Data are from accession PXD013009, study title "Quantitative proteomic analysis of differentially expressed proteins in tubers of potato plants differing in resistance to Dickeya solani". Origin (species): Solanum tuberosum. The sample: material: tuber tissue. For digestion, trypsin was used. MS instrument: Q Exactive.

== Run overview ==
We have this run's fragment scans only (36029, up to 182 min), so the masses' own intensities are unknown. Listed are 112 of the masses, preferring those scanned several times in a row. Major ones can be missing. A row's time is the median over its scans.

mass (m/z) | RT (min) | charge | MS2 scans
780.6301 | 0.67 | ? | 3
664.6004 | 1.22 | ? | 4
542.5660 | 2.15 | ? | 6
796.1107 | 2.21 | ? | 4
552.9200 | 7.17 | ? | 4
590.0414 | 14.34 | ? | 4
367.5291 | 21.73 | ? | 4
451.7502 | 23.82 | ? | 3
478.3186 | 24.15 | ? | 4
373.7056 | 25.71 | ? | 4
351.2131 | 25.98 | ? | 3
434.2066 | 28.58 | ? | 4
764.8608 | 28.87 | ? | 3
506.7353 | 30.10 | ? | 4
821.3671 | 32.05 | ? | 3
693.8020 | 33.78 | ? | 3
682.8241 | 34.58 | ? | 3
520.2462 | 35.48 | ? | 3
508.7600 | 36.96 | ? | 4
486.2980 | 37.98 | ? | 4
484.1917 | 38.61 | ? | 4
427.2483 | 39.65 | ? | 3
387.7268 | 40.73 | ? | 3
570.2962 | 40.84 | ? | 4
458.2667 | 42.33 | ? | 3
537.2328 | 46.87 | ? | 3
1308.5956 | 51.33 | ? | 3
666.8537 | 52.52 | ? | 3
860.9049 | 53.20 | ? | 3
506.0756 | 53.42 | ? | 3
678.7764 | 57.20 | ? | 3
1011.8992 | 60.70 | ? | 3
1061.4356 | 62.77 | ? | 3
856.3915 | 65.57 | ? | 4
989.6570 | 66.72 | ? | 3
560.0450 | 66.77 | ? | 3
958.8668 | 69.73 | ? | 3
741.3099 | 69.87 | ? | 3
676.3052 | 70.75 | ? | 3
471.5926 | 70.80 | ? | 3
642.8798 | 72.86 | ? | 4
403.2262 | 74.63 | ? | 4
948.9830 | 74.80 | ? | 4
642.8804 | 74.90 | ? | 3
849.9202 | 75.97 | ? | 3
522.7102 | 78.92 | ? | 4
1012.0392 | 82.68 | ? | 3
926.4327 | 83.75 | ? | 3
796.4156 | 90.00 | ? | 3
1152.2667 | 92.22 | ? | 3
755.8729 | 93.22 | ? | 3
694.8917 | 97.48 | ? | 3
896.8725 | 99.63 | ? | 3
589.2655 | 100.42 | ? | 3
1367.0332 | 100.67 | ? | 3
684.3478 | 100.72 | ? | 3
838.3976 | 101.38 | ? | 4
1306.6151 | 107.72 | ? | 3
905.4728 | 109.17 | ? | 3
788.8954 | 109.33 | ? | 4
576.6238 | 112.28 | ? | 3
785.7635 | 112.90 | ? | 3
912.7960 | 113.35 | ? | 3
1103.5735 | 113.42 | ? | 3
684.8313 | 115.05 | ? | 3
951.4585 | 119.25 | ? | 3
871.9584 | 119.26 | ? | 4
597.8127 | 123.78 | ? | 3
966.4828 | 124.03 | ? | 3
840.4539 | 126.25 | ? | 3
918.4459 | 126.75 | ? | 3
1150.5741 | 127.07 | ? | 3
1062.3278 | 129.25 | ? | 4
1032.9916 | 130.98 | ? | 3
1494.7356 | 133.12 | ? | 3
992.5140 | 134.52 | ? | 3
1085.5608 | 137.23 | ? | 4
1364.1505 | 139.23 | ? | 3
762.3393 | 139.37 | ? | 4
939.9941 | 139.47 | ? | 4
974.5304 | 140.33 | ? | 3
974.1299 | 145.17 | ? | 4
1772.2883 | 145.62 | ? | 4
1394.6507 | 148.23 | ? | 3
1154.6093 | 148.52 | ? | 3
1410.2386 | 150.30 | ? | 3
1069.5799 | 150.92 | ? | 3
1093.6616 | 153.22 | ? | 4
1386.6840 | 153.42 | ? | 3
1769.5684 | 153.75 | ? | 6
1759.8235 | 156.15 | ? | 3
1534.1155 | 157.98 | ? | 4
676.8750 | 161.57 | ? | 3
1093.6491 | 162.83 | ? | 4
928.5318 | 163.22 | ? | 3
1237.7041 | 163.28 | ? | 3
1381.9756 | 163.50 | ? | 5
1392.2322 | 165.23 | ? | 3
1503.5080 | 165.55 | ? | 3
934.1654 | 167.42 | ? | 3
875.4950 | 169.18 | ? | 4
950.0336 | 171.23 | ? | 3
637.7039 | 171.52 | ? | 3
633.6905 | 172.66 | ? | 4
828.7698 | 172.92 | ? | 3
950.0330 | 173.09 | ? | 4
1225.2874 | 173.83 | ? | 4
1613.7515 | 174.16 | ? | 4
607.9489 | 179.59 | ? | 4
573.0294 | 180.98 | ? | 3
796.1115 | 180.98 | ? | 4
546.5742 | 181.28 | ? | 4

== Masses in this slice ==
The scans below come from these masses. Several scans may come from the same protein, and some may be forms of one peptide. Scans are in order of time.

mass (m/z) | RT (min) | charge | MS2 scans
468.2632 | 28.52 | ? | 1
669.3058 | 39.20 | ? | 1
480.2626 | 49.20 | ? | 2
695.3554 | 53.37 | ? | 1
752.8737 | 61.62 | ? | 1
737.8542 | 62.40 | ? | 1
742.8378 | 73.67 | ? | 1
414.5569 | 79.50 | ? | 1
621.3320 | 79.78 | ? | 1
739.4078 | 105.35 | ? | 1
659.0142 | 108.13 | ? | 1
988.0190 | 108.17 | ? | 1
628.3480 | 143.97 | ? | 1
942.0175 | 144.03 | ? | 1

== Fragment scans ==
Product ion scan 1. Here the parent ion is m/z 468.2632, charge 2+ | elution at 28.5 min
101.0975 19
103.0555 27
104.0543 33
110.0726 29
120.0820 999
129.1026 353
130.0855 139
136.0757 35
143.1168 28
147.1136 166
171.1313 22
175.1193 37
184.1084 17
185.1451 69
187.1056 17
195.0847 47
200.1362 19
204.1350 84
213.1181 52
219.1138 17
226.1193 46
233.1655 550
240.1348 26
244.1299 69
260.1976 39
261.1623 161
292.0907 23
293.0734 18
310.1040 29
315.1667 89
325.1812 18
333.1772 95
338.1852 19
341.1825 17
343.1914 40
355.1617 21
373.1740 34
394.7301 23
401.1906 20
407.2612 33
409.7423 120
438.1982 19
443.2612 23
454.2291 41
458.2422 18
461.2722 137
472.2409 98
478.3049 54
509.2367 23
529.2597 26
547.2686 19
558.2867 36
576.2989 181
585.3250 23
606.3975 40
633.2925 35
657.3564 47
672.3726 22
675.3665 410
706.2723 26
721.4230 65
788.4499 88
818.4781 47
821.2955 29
Explained peaks: 147.1136: y1+ | 204.1350: y2+ | 333.1772: y3+ | 461.2722: y4+ | 576.2989: y5+ | 675.3665: y6+ | 338.1852: y6++ | 788.4499: y7+ | 394.7301: y7++ | 261.1623: b2+ | 129.1026: y1-H2O+ | 130.0855: y1-NH3+ | 187.1056: y2-NH3+ | 315.1667: y3-H2O+ | 443.2612: y4-H2O+ | 558.2867: y5-H2O+ | 657.3564: y6-H2O+ | 233.1655: a2+ | 244.1299: int. DK | 355.1617: int. DKE-H2O | 373.1740: int. DKE | 472.2409: int. VDKE | 120.0820: immonium F
Top hit: FLVDKEGK
Confidence: 99%
Likely interfering peptide: NPDKAFLK, charge 2, m/z 466.76; its peaks: 260.1976: y2+ | 478.3049: y4+ | 606.3975: y5+ | 721.4230: y6+ | 818.4781: y7+

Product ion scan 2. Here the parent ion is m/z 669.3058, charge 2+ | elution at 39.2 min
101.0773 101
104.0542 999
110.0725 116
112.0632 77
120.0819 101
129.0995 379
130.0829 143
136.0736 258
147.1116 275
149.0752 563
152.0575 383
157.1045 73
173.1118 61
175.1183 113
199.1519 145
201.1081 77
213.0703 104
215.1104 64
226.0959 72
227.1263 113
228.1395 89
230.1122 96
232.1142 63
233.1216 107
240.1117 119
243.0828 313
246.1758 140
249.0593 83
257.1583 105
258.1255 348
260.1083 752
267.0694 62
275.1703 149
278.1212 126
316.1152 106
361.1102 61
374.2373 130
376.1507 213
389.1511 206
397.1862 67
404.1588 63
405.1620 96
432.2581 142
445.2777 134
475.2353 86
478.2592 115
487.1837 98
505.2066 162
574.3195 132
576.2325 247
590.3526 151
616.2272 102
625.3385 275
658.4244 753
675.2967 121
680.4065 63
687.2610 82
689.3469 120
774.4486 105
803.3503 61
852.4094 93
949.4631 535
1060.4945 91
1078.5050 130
Explained peaks: 147.1116: y1+ | 275.1703: y2+ | 374.2373: y3+ | 445.2777: y4+ | 574.3195: y5+ | 689.3469: y6+ | 852.4094: y7+ | 949.4631: y8+ | 475.2353: y8++ | 1078.5050: y9+ | 260.1083: b2+ | 389.1511: b3+ | 1060.4945: y9-H2O+ | 243.0828: b2-NH3+ | 232.1142: a2+ | 316.1152: int. DEA | 376.1507: int. PYD | 576.2325: int. PYDEA | 675.2967: int. PYDEAV | 104.0542: immonium M | 136.0736: immonium Y
Top hit: MQEPYDEAVQK
Confidence: 99%

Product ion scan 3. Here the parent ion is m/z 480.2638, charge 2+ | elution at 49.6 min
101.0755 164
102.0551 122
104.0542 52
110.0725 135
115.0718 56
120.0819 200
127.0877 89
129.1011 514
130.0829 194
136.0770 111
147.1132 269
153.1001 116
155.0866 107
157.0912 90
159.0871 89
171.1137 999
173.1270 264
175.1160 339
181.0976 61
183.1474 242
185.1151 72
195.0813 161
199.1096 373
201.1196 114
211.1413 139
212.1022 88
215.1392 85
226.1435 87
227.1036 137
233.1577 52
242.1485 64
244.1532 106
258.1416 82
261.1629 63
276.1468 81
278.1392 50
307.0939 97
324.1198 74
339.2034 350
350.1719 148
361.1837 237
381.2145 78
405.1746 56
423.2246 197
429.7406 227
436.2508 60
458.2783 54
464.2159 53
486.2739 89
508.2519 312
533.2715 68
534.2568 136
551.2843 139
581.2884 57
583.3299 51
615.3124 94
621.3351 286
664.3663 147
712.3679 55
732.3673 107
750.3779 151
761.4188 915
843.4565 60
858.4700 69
Explained peaks: 147.1132: y1+ | 423.2246: y3+ | 551.2843: y4+ | 276.1468: y4++ | 664.3663: y5+ | 761.4188: y6+ | 381.2145: y6++ | 858.4700: y7+ | 429.7406: y7++ | 199.1096: b2+ | 129.1011: y1-H2O+ | 258.1416: y2-H2O+ | 533.2715: y4-H2O+ | 534.2568: y4-NH3+ | 181.0976: b2-H2O+ | 171.1137: a2+ | 339.2034: int. PLQ | 405.1746: int. QFE | 486.2739: int. PLQF | 615.3124: int. PLQFE | 712.3679: int. PPLQFE | 102.0551: immonium E | 120.0819: immonium F
Top hit: TPPLQFEK
Confidence: 99%
Likely interfering peptide: NPELFADR, charge 2, m/z 481.24; its peaks: 212.1022: b2+ | 361.1837: y3+ | 508.2519: y4+ | 621.3351: y5+ | 750.3779: y6+

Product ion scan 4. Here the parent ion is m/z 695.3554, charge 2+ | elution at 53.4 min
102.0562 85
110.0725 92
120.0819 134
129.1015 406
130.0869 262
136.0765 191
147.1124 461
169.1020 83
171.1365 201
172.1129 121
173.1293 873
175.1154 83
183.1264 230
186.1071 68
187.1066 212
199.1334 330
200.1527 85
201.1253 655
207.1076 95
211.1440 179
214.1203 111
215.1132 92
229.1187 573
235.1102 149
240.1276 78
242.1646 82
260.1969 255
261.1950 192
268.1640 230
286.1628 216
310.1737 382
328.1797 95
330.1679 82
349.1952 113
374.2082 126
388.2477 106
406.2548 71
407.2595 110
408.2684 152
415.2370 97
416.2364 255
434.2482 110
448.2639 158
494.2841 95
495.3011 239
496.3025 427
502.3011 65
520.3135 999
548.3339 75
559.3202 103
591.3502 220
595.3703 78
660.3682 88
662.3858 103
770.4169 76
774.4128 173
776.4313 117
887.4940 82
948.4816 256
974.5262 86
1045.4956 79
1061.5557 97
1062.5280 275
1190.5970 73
Explained peaks: 147.1124: y1+ | 310.1737: y2+ | 520.3135: y4+ | 591.3502: y5+ | 662.3858: y6+ | 776.4313: y7+ | 948.4816: y9+ | 1062.5280: y10+ | 229.1187: b2+ | 129.1015: y1-H2O+ | 130.0869: y1-NH3+ | 502.3011: y4-H2O+ | 1045.4956: y10-NH3+ | 201.1253: a2+ | 374.2082: int. PLY | 136.0765: immonium Y
Top hit: IDVNGDNAAPLYK
Confidence: 99%

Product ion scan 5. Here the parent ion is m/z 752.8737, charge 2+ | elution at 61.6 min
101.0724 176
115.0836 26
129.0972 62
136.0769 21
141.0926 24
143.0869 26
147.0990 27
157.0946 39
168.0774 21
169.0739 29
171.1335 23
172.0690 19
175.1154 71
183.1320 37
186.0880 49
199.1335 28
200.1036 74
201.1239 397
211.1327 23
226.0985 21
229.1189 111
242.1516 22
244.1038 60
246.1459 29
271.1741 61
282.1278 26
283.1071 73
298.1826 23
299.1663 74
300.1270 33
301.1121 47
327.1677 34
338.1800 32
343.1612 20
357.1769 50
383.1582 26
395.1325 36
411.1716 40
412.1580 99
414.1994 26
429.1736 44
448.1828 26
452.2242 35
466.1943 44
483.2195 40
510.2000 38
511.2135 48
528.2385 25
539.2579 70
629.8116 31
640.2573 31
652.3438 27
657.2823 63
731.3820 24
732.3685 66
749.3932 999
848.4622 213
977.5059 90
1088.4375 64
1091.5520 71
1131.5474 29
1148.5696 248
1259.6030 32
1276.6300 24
Explained peaks: 338.1800: y2+ | 452.2242: y3+ | 539.2579: y4+ | 652.3438: y5+ | 749.3932: y6+ | 848.4622: y7+ | 977.5059: y8+ | 1091.5520: y9+ | 1148.5696: y10+ | 1276.6300: y11+ | 229.1189: b2+ | 357.1769: b3+ | 414.1994: b4+ | 528.2385: b5+ | 657.2823: b6+ | 731.3820: y6-H2O+ | 732.3685: y6-NH3+ | 1131.5474: y10-NH3+ | 1259.6030: y11-NH3+ | 629.8116: y11-H2O++ | 511.2135: b5-NH3+ | 640.2573: b6-NH3+ | 201.1239: a2+ | 186.0880: int. QG | 242.1516: int. IQ | 301.1121: int. GNE | 343.1612: int. NEV | 429.1736: int. QGNE | 101.0724: immonium Q | 136.0769: immonium Y
Top hit: DIQGNEVPLSNYR
Confidence: 99%

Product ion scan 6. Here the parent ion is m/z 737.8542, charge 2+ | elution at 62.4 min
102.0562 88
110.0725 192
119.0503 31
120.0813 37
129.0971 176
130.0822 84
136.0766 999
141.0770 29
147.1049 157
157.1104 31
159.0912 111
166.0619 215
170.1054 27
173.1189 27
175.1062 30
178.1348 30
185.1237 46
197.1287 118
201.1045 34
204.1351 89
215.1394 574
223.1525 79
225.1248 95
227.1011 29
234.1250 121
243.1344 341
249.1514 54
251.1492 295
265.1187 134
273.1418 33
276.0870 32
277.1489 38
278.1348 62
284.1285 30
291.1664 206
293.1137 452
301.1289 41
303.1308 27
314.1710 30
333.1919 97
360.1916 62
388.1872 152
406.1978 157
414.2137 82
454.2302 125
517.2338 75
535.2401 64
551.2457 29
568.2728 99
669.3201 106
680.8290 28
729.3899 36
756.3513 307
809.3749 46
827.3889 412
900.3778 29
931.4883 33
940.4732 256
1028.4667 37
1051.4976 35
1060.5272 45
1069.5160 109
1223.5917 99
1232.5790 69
Explained peaks: 204.1351: y2+ | 291.1664: y3+ | 454.2302: y4+ | 568.2728: y5+ | 669.3201: y6+ | 756.3513: y7+ | 827.3889: y8+ | 940.4732: y9+ | 1069.5160: y10+ | 1232.5790: y11+ | 243.1344: b2+ | 406.1978: b3+ | 535.2401: b4+ | 551.2457: y5-NH3+ | 809.3749: y8-H2O+ | 1051.4976: y10-H2O+ | 225.1248: b2-H2O+ | 388.1872: b3-H2O+ | 517.2338: b4-H2O+ | 102.0562: a1+ | 215.1394: a2+ | 265.1187: int. YE-CO | 293.1137: int. YE | 303.1308: int. STN | 314.1710: int. ELA | 136.0766: immonium Y
Top hit: ELYELASTNYSGK
Confidence: 99%
Likely interfering peptide: IHYETTGPEIWK, charge 2, m/z 737.37; its peaks: 251.1492: b2+ | 333.1919: y2+ | 414.2137: b3+ | 729.3899: y6+ | 931.4883: y8+ | 1028.4667: b9+ | 1060.5272: y9+ | 1223.5917: y10+

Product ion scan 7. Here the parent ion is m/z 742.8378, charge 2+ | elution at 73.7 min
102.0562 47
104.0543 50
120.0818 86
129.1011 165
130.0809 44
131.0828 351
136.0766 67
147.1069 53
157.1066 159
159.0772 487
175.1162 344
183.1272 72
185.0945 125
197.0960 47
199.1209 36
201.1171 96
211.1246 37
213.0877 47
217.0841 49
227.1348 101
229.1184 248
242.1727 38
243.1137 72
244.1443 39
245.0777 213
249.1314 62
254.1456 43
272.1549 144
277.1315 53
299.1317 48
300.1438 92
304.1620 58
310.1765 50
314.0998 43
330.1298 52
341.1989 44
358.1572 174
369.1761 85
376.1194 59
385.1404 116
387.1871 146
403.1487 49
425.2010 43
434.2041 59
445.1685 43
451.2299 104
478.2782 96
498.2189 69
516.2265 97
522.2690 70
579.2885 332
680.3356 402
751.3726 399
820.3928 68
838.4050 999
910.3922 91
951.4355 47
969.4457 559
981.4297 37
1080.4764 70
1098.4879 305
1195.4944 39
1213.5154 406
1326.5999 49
Explained peaks: 175.1162: y1+ | 304.1620: y2+ | 451.2299: y3+ | 522.2690: y4+ | 579.2885: y5+ | 680.3356: y6+ | 751.3726: y7+ | 838.4050: y8+ | 969.4457: y9+ | 1098.4879: y10+ | 1213.5154: y11+ | 1326.5999: y12+ | 159.0772: b2+ | 387.1871: b4+ | 516.2265: b5+ | 157.1066: y1-H2O+ | 434.2041: y3-NH3+ | 820.3928: y8-H2O+ | 951.4355: y9-H2O+ | 1080.4764: y10-H2O+ | 1195.4944: y11-H2O+ | 369.1761: b4-H2O+ | 498.2189: b5-H2O+ | 131.0828: a2+ | 217.0841: int. DE-CO | 229.1184: int. LD | 245.0777: int. DE | 376.1194: int. DEM | 102.0562: immonium E | 104.0543: immonium M | 120.0818: immonium F
Top hit: SALDEMSATGAFER
Confidence: 99%

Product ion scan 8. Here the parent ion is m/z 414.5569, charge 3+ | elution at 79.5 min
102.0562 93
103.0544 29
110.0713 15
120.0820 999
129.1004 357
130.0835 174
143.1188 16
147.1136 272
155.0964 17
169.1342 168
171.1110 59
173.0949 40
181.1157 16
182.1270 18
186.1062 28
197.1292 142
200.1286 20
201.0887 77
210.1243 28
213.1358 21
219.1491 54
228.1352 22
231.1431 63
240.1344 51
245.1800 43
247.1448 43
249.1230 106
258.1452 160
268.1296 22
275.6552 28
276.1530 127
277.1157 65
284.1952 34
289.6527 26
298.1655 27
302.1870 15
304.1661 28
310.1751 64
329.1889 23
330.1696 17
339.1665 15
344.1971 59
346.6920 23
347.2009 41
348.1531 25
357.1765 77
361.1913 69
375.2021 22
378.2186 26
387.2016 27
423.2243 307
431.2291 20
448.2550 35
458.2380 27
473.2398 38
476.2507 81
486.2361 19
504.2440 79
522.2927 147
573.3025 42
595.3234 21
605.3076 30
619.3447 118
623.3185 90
Explained peaks: 147.1136: y1+ | 276.1530: y2+ | 423.2243: y3+ | 522.2927: y4+ | 619.3447: y5+ | 310.1751: y5++ | 476.2507: b4+ | 623.3185: b5+ | 129.1004: y1-H2O+ | 258.1452: y2-H2O+ | 458.2380: b4-H2O+ | 605.3076: b5-H2O+ | 448.2550: a4+ | 595.3234: a5+ | 169.1342: int. PV-CO | 197.1292: int. PV | 201.0887: int. AE | 219.1491: int. VF-CO | 247.1448: int. VF | 249.1230: int. EF-CO | 277.1157: int. EF | 344.1971: int. FPV | 348.1531: int. AEF | 473.2398: int. EFPV | 102.0562: immonium E | 120.0820: immonium F
Top hit: FKAEFPVFEK
Confidence: 99%

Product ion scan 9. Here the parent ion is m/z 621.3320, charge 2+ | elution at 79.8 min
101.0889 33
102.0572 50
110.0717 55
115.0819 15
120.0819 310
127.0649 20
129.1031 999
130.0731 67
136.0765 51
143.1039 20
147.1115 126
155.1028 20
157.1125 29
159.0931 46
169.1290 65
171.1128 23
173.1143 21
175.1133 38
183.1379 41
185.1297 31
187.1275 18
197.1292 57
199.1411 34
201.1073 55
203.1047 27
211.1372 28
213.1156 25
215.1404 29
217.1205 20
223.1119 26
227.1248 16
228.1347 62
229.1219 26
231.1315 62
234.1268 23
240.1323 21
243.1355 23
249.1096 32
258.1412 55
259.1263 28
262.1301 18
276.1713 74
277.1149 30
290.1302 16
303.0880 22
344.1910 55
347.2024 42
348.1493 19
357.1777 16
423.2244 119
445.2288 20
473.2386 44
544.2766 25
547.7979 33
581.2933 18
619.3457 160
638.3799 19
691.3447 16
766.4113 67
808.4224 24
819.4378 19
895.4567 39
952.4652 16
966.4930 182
Same neutral mass as scan 8, in a different charge state and at about the same time. Shared peaks include that scan's y1+, y3+ and y5+.
Explained peaks: 147.1115: y1+ | 423.2244: y3+ | 619.3457: y5+ | 766.4113: y6+ | 895.4567: y7+ | 547.7979: y9++ | 276.1713: b2+ | 347.2024: b3+ | 819.4378: b7+ | 966.4930: b8+ | 129.1031: y1-H2O+ | 258.1412: y2-H2O+ | 259.1263: y2-NH3+ | 473.2386: int. EFPV | 120.0819: immonium F
Top hit: FKAEFPVFEK
Confidence: 99%

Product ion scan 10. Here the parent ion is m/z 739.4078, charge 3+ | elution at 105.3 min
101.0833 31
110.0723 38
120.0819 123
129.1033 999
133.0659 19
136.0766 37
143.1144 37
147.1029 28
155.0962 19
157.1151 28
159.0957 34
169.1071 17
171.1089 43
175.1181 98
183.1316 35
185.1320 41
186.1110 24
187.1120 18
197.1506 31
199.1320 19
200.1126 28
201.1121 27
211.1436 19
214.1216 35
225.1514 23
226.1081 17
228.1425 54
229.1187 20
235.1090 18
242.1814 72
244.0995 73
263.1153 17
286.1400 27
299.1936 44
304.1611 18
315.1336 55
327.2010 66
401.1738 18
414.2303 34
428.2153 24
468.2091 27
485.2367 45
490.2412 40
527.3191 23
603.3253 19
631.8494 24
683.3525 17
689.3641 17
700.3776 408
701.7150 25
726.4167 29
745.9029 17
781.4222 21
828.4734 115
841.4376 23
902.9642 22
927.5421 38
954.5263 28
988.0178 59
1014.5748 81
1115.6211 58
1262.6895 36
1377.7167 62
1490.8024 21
Explained peaks: 175.1181: y1+ | 304.1611: y2+ | 490.2412: y3+ | 603.3253: y4+ | 700.3776: y5+ | 828.4734: y6+ | 927.5421: y7+ | 1014.5748: y8+ | 1115.6211: y9+ | 1262.6895: y10+ | 631.8494: y10++ | 1377.7167: y11+ | 689.3641: y11++ | 1490.8024: y12+ | 745.9029: y12++ | 781.4222: y13++ | 902.9642: y15++ | 988.0178: y17++ | 701.7150: y18+++ | 527.3191: b5+ | 726.4167: b7+ | 954.5263: b9+ | 683.3525: y5-NH3+ | 286.1400: int. GLD | 428.2153: int. LDQA | 120.0819: immonium F
Top hit: IKGLDQAIDFTSVKPIWER
Confidence: 99%

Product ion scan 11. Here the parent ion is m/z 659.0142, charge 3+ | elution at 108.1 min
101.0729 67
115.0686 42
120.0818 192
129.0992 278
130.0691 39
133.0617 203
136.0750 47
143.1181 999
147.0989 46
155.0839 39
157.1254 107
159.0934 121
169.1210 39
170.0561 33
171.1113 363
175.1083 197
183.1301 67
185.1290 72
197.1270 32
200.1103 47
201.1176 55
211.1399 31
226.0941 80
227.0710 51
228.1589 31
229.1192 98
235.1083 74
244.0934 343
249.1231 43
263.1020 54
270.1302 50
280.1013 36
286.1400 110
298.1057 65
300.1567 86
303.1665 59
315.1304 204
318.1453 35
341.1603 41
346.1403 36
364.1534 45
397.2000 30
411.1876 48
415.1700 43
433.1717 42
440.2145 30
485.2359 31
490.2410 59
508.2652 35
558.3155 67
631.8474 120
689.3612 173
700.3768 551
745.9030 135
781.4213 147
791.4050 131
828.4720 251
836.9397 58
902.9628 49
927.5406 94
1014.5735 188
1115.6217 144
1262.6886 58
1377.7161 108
Compared with scan 10, the neutral mass is about 241.18 Da lighter. Shared peaks include scan 10's y9+, y10+, y10++, y11+, y11++, y12++, y13++ and y15++. Moved by the same mass: scan 10's b5+ to 286.1400 (b3+ here), b7+ to 485.2359 (b5+ here).
Explained peaks: 490.2410: y3+ | 700.3768: y5+ | 828.4720: y6+ | 927.5406: y7+ | 1014.5735: y8+ | 1115.6217: y9+ | 558.3155: y9++ | 1262.6886: y10+ | 631.8474: y10++ | 1377.7161: y11+ | 689.3612: y11++ | 745.9030: y12++ | 781.4213: y13++ | 902.9628: y15++ | 171.1113: b2+ | 286.1400: b3+ | 485.2359: b5+ | 836.9397: y14-NH3++ | 143.1181: a2+ | 185.1290: int. AI | 229.1192: int. LD | 235.1083: int. DF-CO | 244.0934: int. DQ | 249.1231: int. FT | 263.1020: int. DF | 300.1567: int. AID | 315.1304: int. DQA | 120.0818: immonium F | 159.0934: immonium W
Top hit: GLDQAIDFTSVKPIWER
Confidence: 99%

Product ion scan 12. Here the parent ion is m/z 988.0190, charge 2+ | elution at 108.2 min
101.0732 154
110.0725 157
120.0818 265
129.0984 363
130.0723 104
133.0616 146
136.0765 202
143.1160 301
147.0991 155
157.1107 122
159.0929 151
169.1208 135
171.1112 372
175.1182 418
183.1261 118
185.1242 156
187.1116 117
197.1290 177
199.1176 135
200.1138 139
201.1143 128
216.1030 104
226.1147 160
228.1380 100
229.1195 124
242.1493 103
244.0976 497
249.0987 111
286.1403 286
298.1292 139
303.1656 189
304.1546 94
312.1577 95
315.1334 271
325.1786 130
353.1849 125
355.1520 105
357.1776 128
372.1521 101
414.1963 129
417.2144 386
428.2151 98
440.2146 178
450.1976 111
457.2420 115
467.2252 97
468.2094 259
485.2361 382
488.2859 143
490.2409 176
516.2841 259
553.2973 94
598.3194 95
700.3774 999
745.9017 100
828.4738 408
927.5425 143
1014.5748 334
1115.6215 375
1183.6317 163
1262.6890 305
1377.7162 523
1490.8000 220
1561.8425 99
The same neutral mass as scan 11, at another charge and at about the same time. The peaks in common include scan 11's y5+, y6+, y7+, y8+, y9+, y10+, y11+ and y12++.
Explained peaks: 175.1182: y1+ | 490.2409: y3+ | 700.3774: y5+ | 828.4738: y6+ | 927.5425: y7+ | 1014.5748: y8+ | 1115.6215: y9+ | 1262.6890: y10+ | 1377.7162: y11+ | 1490.8000: y12+ | 745.9017: y12++ | 1561.8425: y13+ | 171.1112: b2+ | 286.1403: b3+ | 414.1963: b4+ | 485.2361: b5+ | 598.3194: b6+ | 467.2252: b5-H2O+ | 468.2094: b5-NH3+ | 143.1160: a2+ | 457.2420: a5+ | 229.1195: int. LD | 357.1776: int. LDQ | 428.2151: int. LDQA | 120.0818: immonium F | 159.0929: immonium W
Top hit: GLDQAIDFTSVKPIWER
Confidence: 99%

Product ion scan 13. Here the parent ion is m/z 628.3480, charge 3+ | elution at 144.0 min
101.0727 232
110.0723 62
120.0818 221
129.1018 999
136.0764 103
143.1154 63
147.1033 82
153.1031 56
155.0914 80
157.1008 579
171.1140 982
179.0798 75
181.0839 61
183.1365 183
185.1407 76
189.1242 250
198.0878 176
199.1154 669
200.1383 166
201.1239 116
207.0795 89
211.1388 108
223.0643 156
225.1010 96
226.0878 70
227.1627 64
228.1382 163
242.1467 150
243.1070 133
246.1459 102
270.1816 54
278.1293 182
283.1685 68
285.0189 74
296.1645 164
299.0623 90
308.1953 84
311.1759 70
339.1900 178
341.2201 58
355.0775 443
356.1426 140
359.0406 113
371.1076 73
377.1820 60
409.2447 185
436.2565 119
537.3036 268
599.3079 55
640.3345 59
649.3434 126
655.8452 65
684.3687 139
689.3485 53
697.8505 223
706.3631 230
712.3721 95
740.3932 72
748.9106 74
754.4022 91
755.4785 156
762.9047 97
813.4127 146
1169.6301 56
Explained peaks: 189.1242: y2+ | 246.1459: y3+ | 296.1645: b3+ | 409.2447: b4+ | 537.3036: b5+ | 684.3687: b6+ | 813.4127: b7+ | 1169.6301: b10+ | 649.3434: b11++ | 706.3631: b12++ | 762.9047: b13++ | 341.2201: y4-H2O+ | 640.3345: b11-H2O++ | 697.8505: b12-NH3++ | 754.4022: b13-NH3++ | 171.1140: a2+ | 270.1816: int. LGV | 308.1953: int. PPL | 436.2565: int. PPLQ | 712.3721: int. PPLQFE | 120.0818: immonium F
Top hit: TPPLQFEKDIQNLLGVA
Confidence: 99%

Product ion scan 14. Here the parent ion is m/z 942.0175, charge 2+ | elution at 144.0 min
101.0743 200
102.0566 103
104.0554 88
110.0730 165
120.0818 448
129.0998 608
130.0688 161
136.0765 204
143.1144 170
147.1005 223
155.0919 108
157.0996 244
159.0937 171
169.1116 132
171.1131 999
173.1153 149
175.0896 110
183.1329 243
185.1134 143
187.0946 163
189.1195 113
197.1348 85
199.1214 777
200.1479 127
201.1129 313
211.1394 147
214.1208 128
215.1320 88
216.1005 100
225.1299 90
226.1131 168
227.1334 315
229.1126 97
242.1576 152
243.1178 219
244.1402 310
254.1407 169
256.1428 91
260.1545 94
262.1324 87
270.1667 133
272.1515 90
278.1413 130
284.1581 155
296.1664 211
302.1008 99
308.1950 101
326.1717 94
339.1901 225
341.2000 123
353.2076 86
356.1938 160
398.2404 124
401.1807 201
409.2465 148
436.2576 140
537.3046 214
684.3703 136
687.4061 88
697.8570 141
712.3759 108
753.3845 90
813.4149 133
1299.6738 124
Same neutral mass as scan 13, in a different charge state and at about the same time. Shared peaks include that scan's b4+, b5+, b6+ and b7+.
Explained peaks: 409.2465: b4+ | 537.3046: b5+ | 684.3703: b6+ | 813.4149: b7+ | 697.8570: b12-NH3++ | 171.1131: a2+ | 308.1950: int. PPL | 356.1938: int. IQN | 398.2404: int. NLLG | 436.2576: int. PPLQ | 102.0566: immonium E | 120.0818: immonium F
Top hit: TPPLQFEKDIQNLLGVA
Confidence: 90%

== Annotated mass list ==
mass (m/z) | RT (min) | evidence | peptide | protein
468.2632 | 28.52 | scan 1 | FLVDKEGK | Glutathione peroxidase (A0ABQ7UJR9)
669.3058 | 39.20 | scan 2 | MQEPYDEAVQK | Glutathione transferase (M1ANN8)
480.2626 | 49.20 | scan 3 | TPPLQFEK | Glutathione peroxidase (A0ABQ7UJR9)
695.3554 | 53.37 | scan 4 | IDVNGDNAAPLYK | Glutathione peroxidase (A0ABQ7UJR9)
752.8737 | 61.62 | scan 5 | DIQGNEVPLSNYR | Glutathione peroxidase (A0ABQ7UJR9)
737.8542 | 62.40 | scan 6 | ELYELASTNYSGK | Glutathione transferase (M1ANN8)
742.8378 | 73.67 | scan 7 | SALDEMSATGAFER | Glutathione transferase (M1ANN8)
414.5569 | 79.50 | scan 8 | FKAEFPVFEK | Glutathione peroxidase (A0ABQ7UJR9)
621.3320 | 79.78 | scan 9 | FKAEFPVFEK | Glutathione peroxidase (A0ABQ7UJR9)
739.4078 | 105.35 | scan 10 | IKGLDQAIDFTSVKPIWER | Glutathione transferase (M1ANN8)
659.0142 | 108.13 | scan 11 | GLDQAIDFTSVKPIWER | Glutathione transferase (M1ANN8)
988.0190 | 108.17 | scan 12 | GLDQAIDFTSVKPIWER | Glutathione transferase (M1ANN8)
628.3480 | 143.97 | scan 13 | TPPLQFEKDIQNLLGVA | Glutathione peroxidase (A0ABQ7UJR9)
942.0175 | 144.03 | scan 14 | TPPLQFEKDIQNLLGVA | Glutathione peroxidase (A0ABQ7UJR9)

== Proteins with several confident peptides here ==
- Scans 1, 3, 4, 5, 8, 9, 13 and 14: 6 peptides of Glutathione peroxidase (KY290_029085, A0ABQ7UJR9). These scans cover residues 44-56, 120-142, 163-170 and 179-195 of its 195 residues.
- Scans 2, 6, 7, 10, 11 and 12: 5 peptides of Glutathione transferase (LOC102599013, M1ANN8). These scans cover residues 4-17, 61-79, 114-126 and 199-209 of its 325 residues.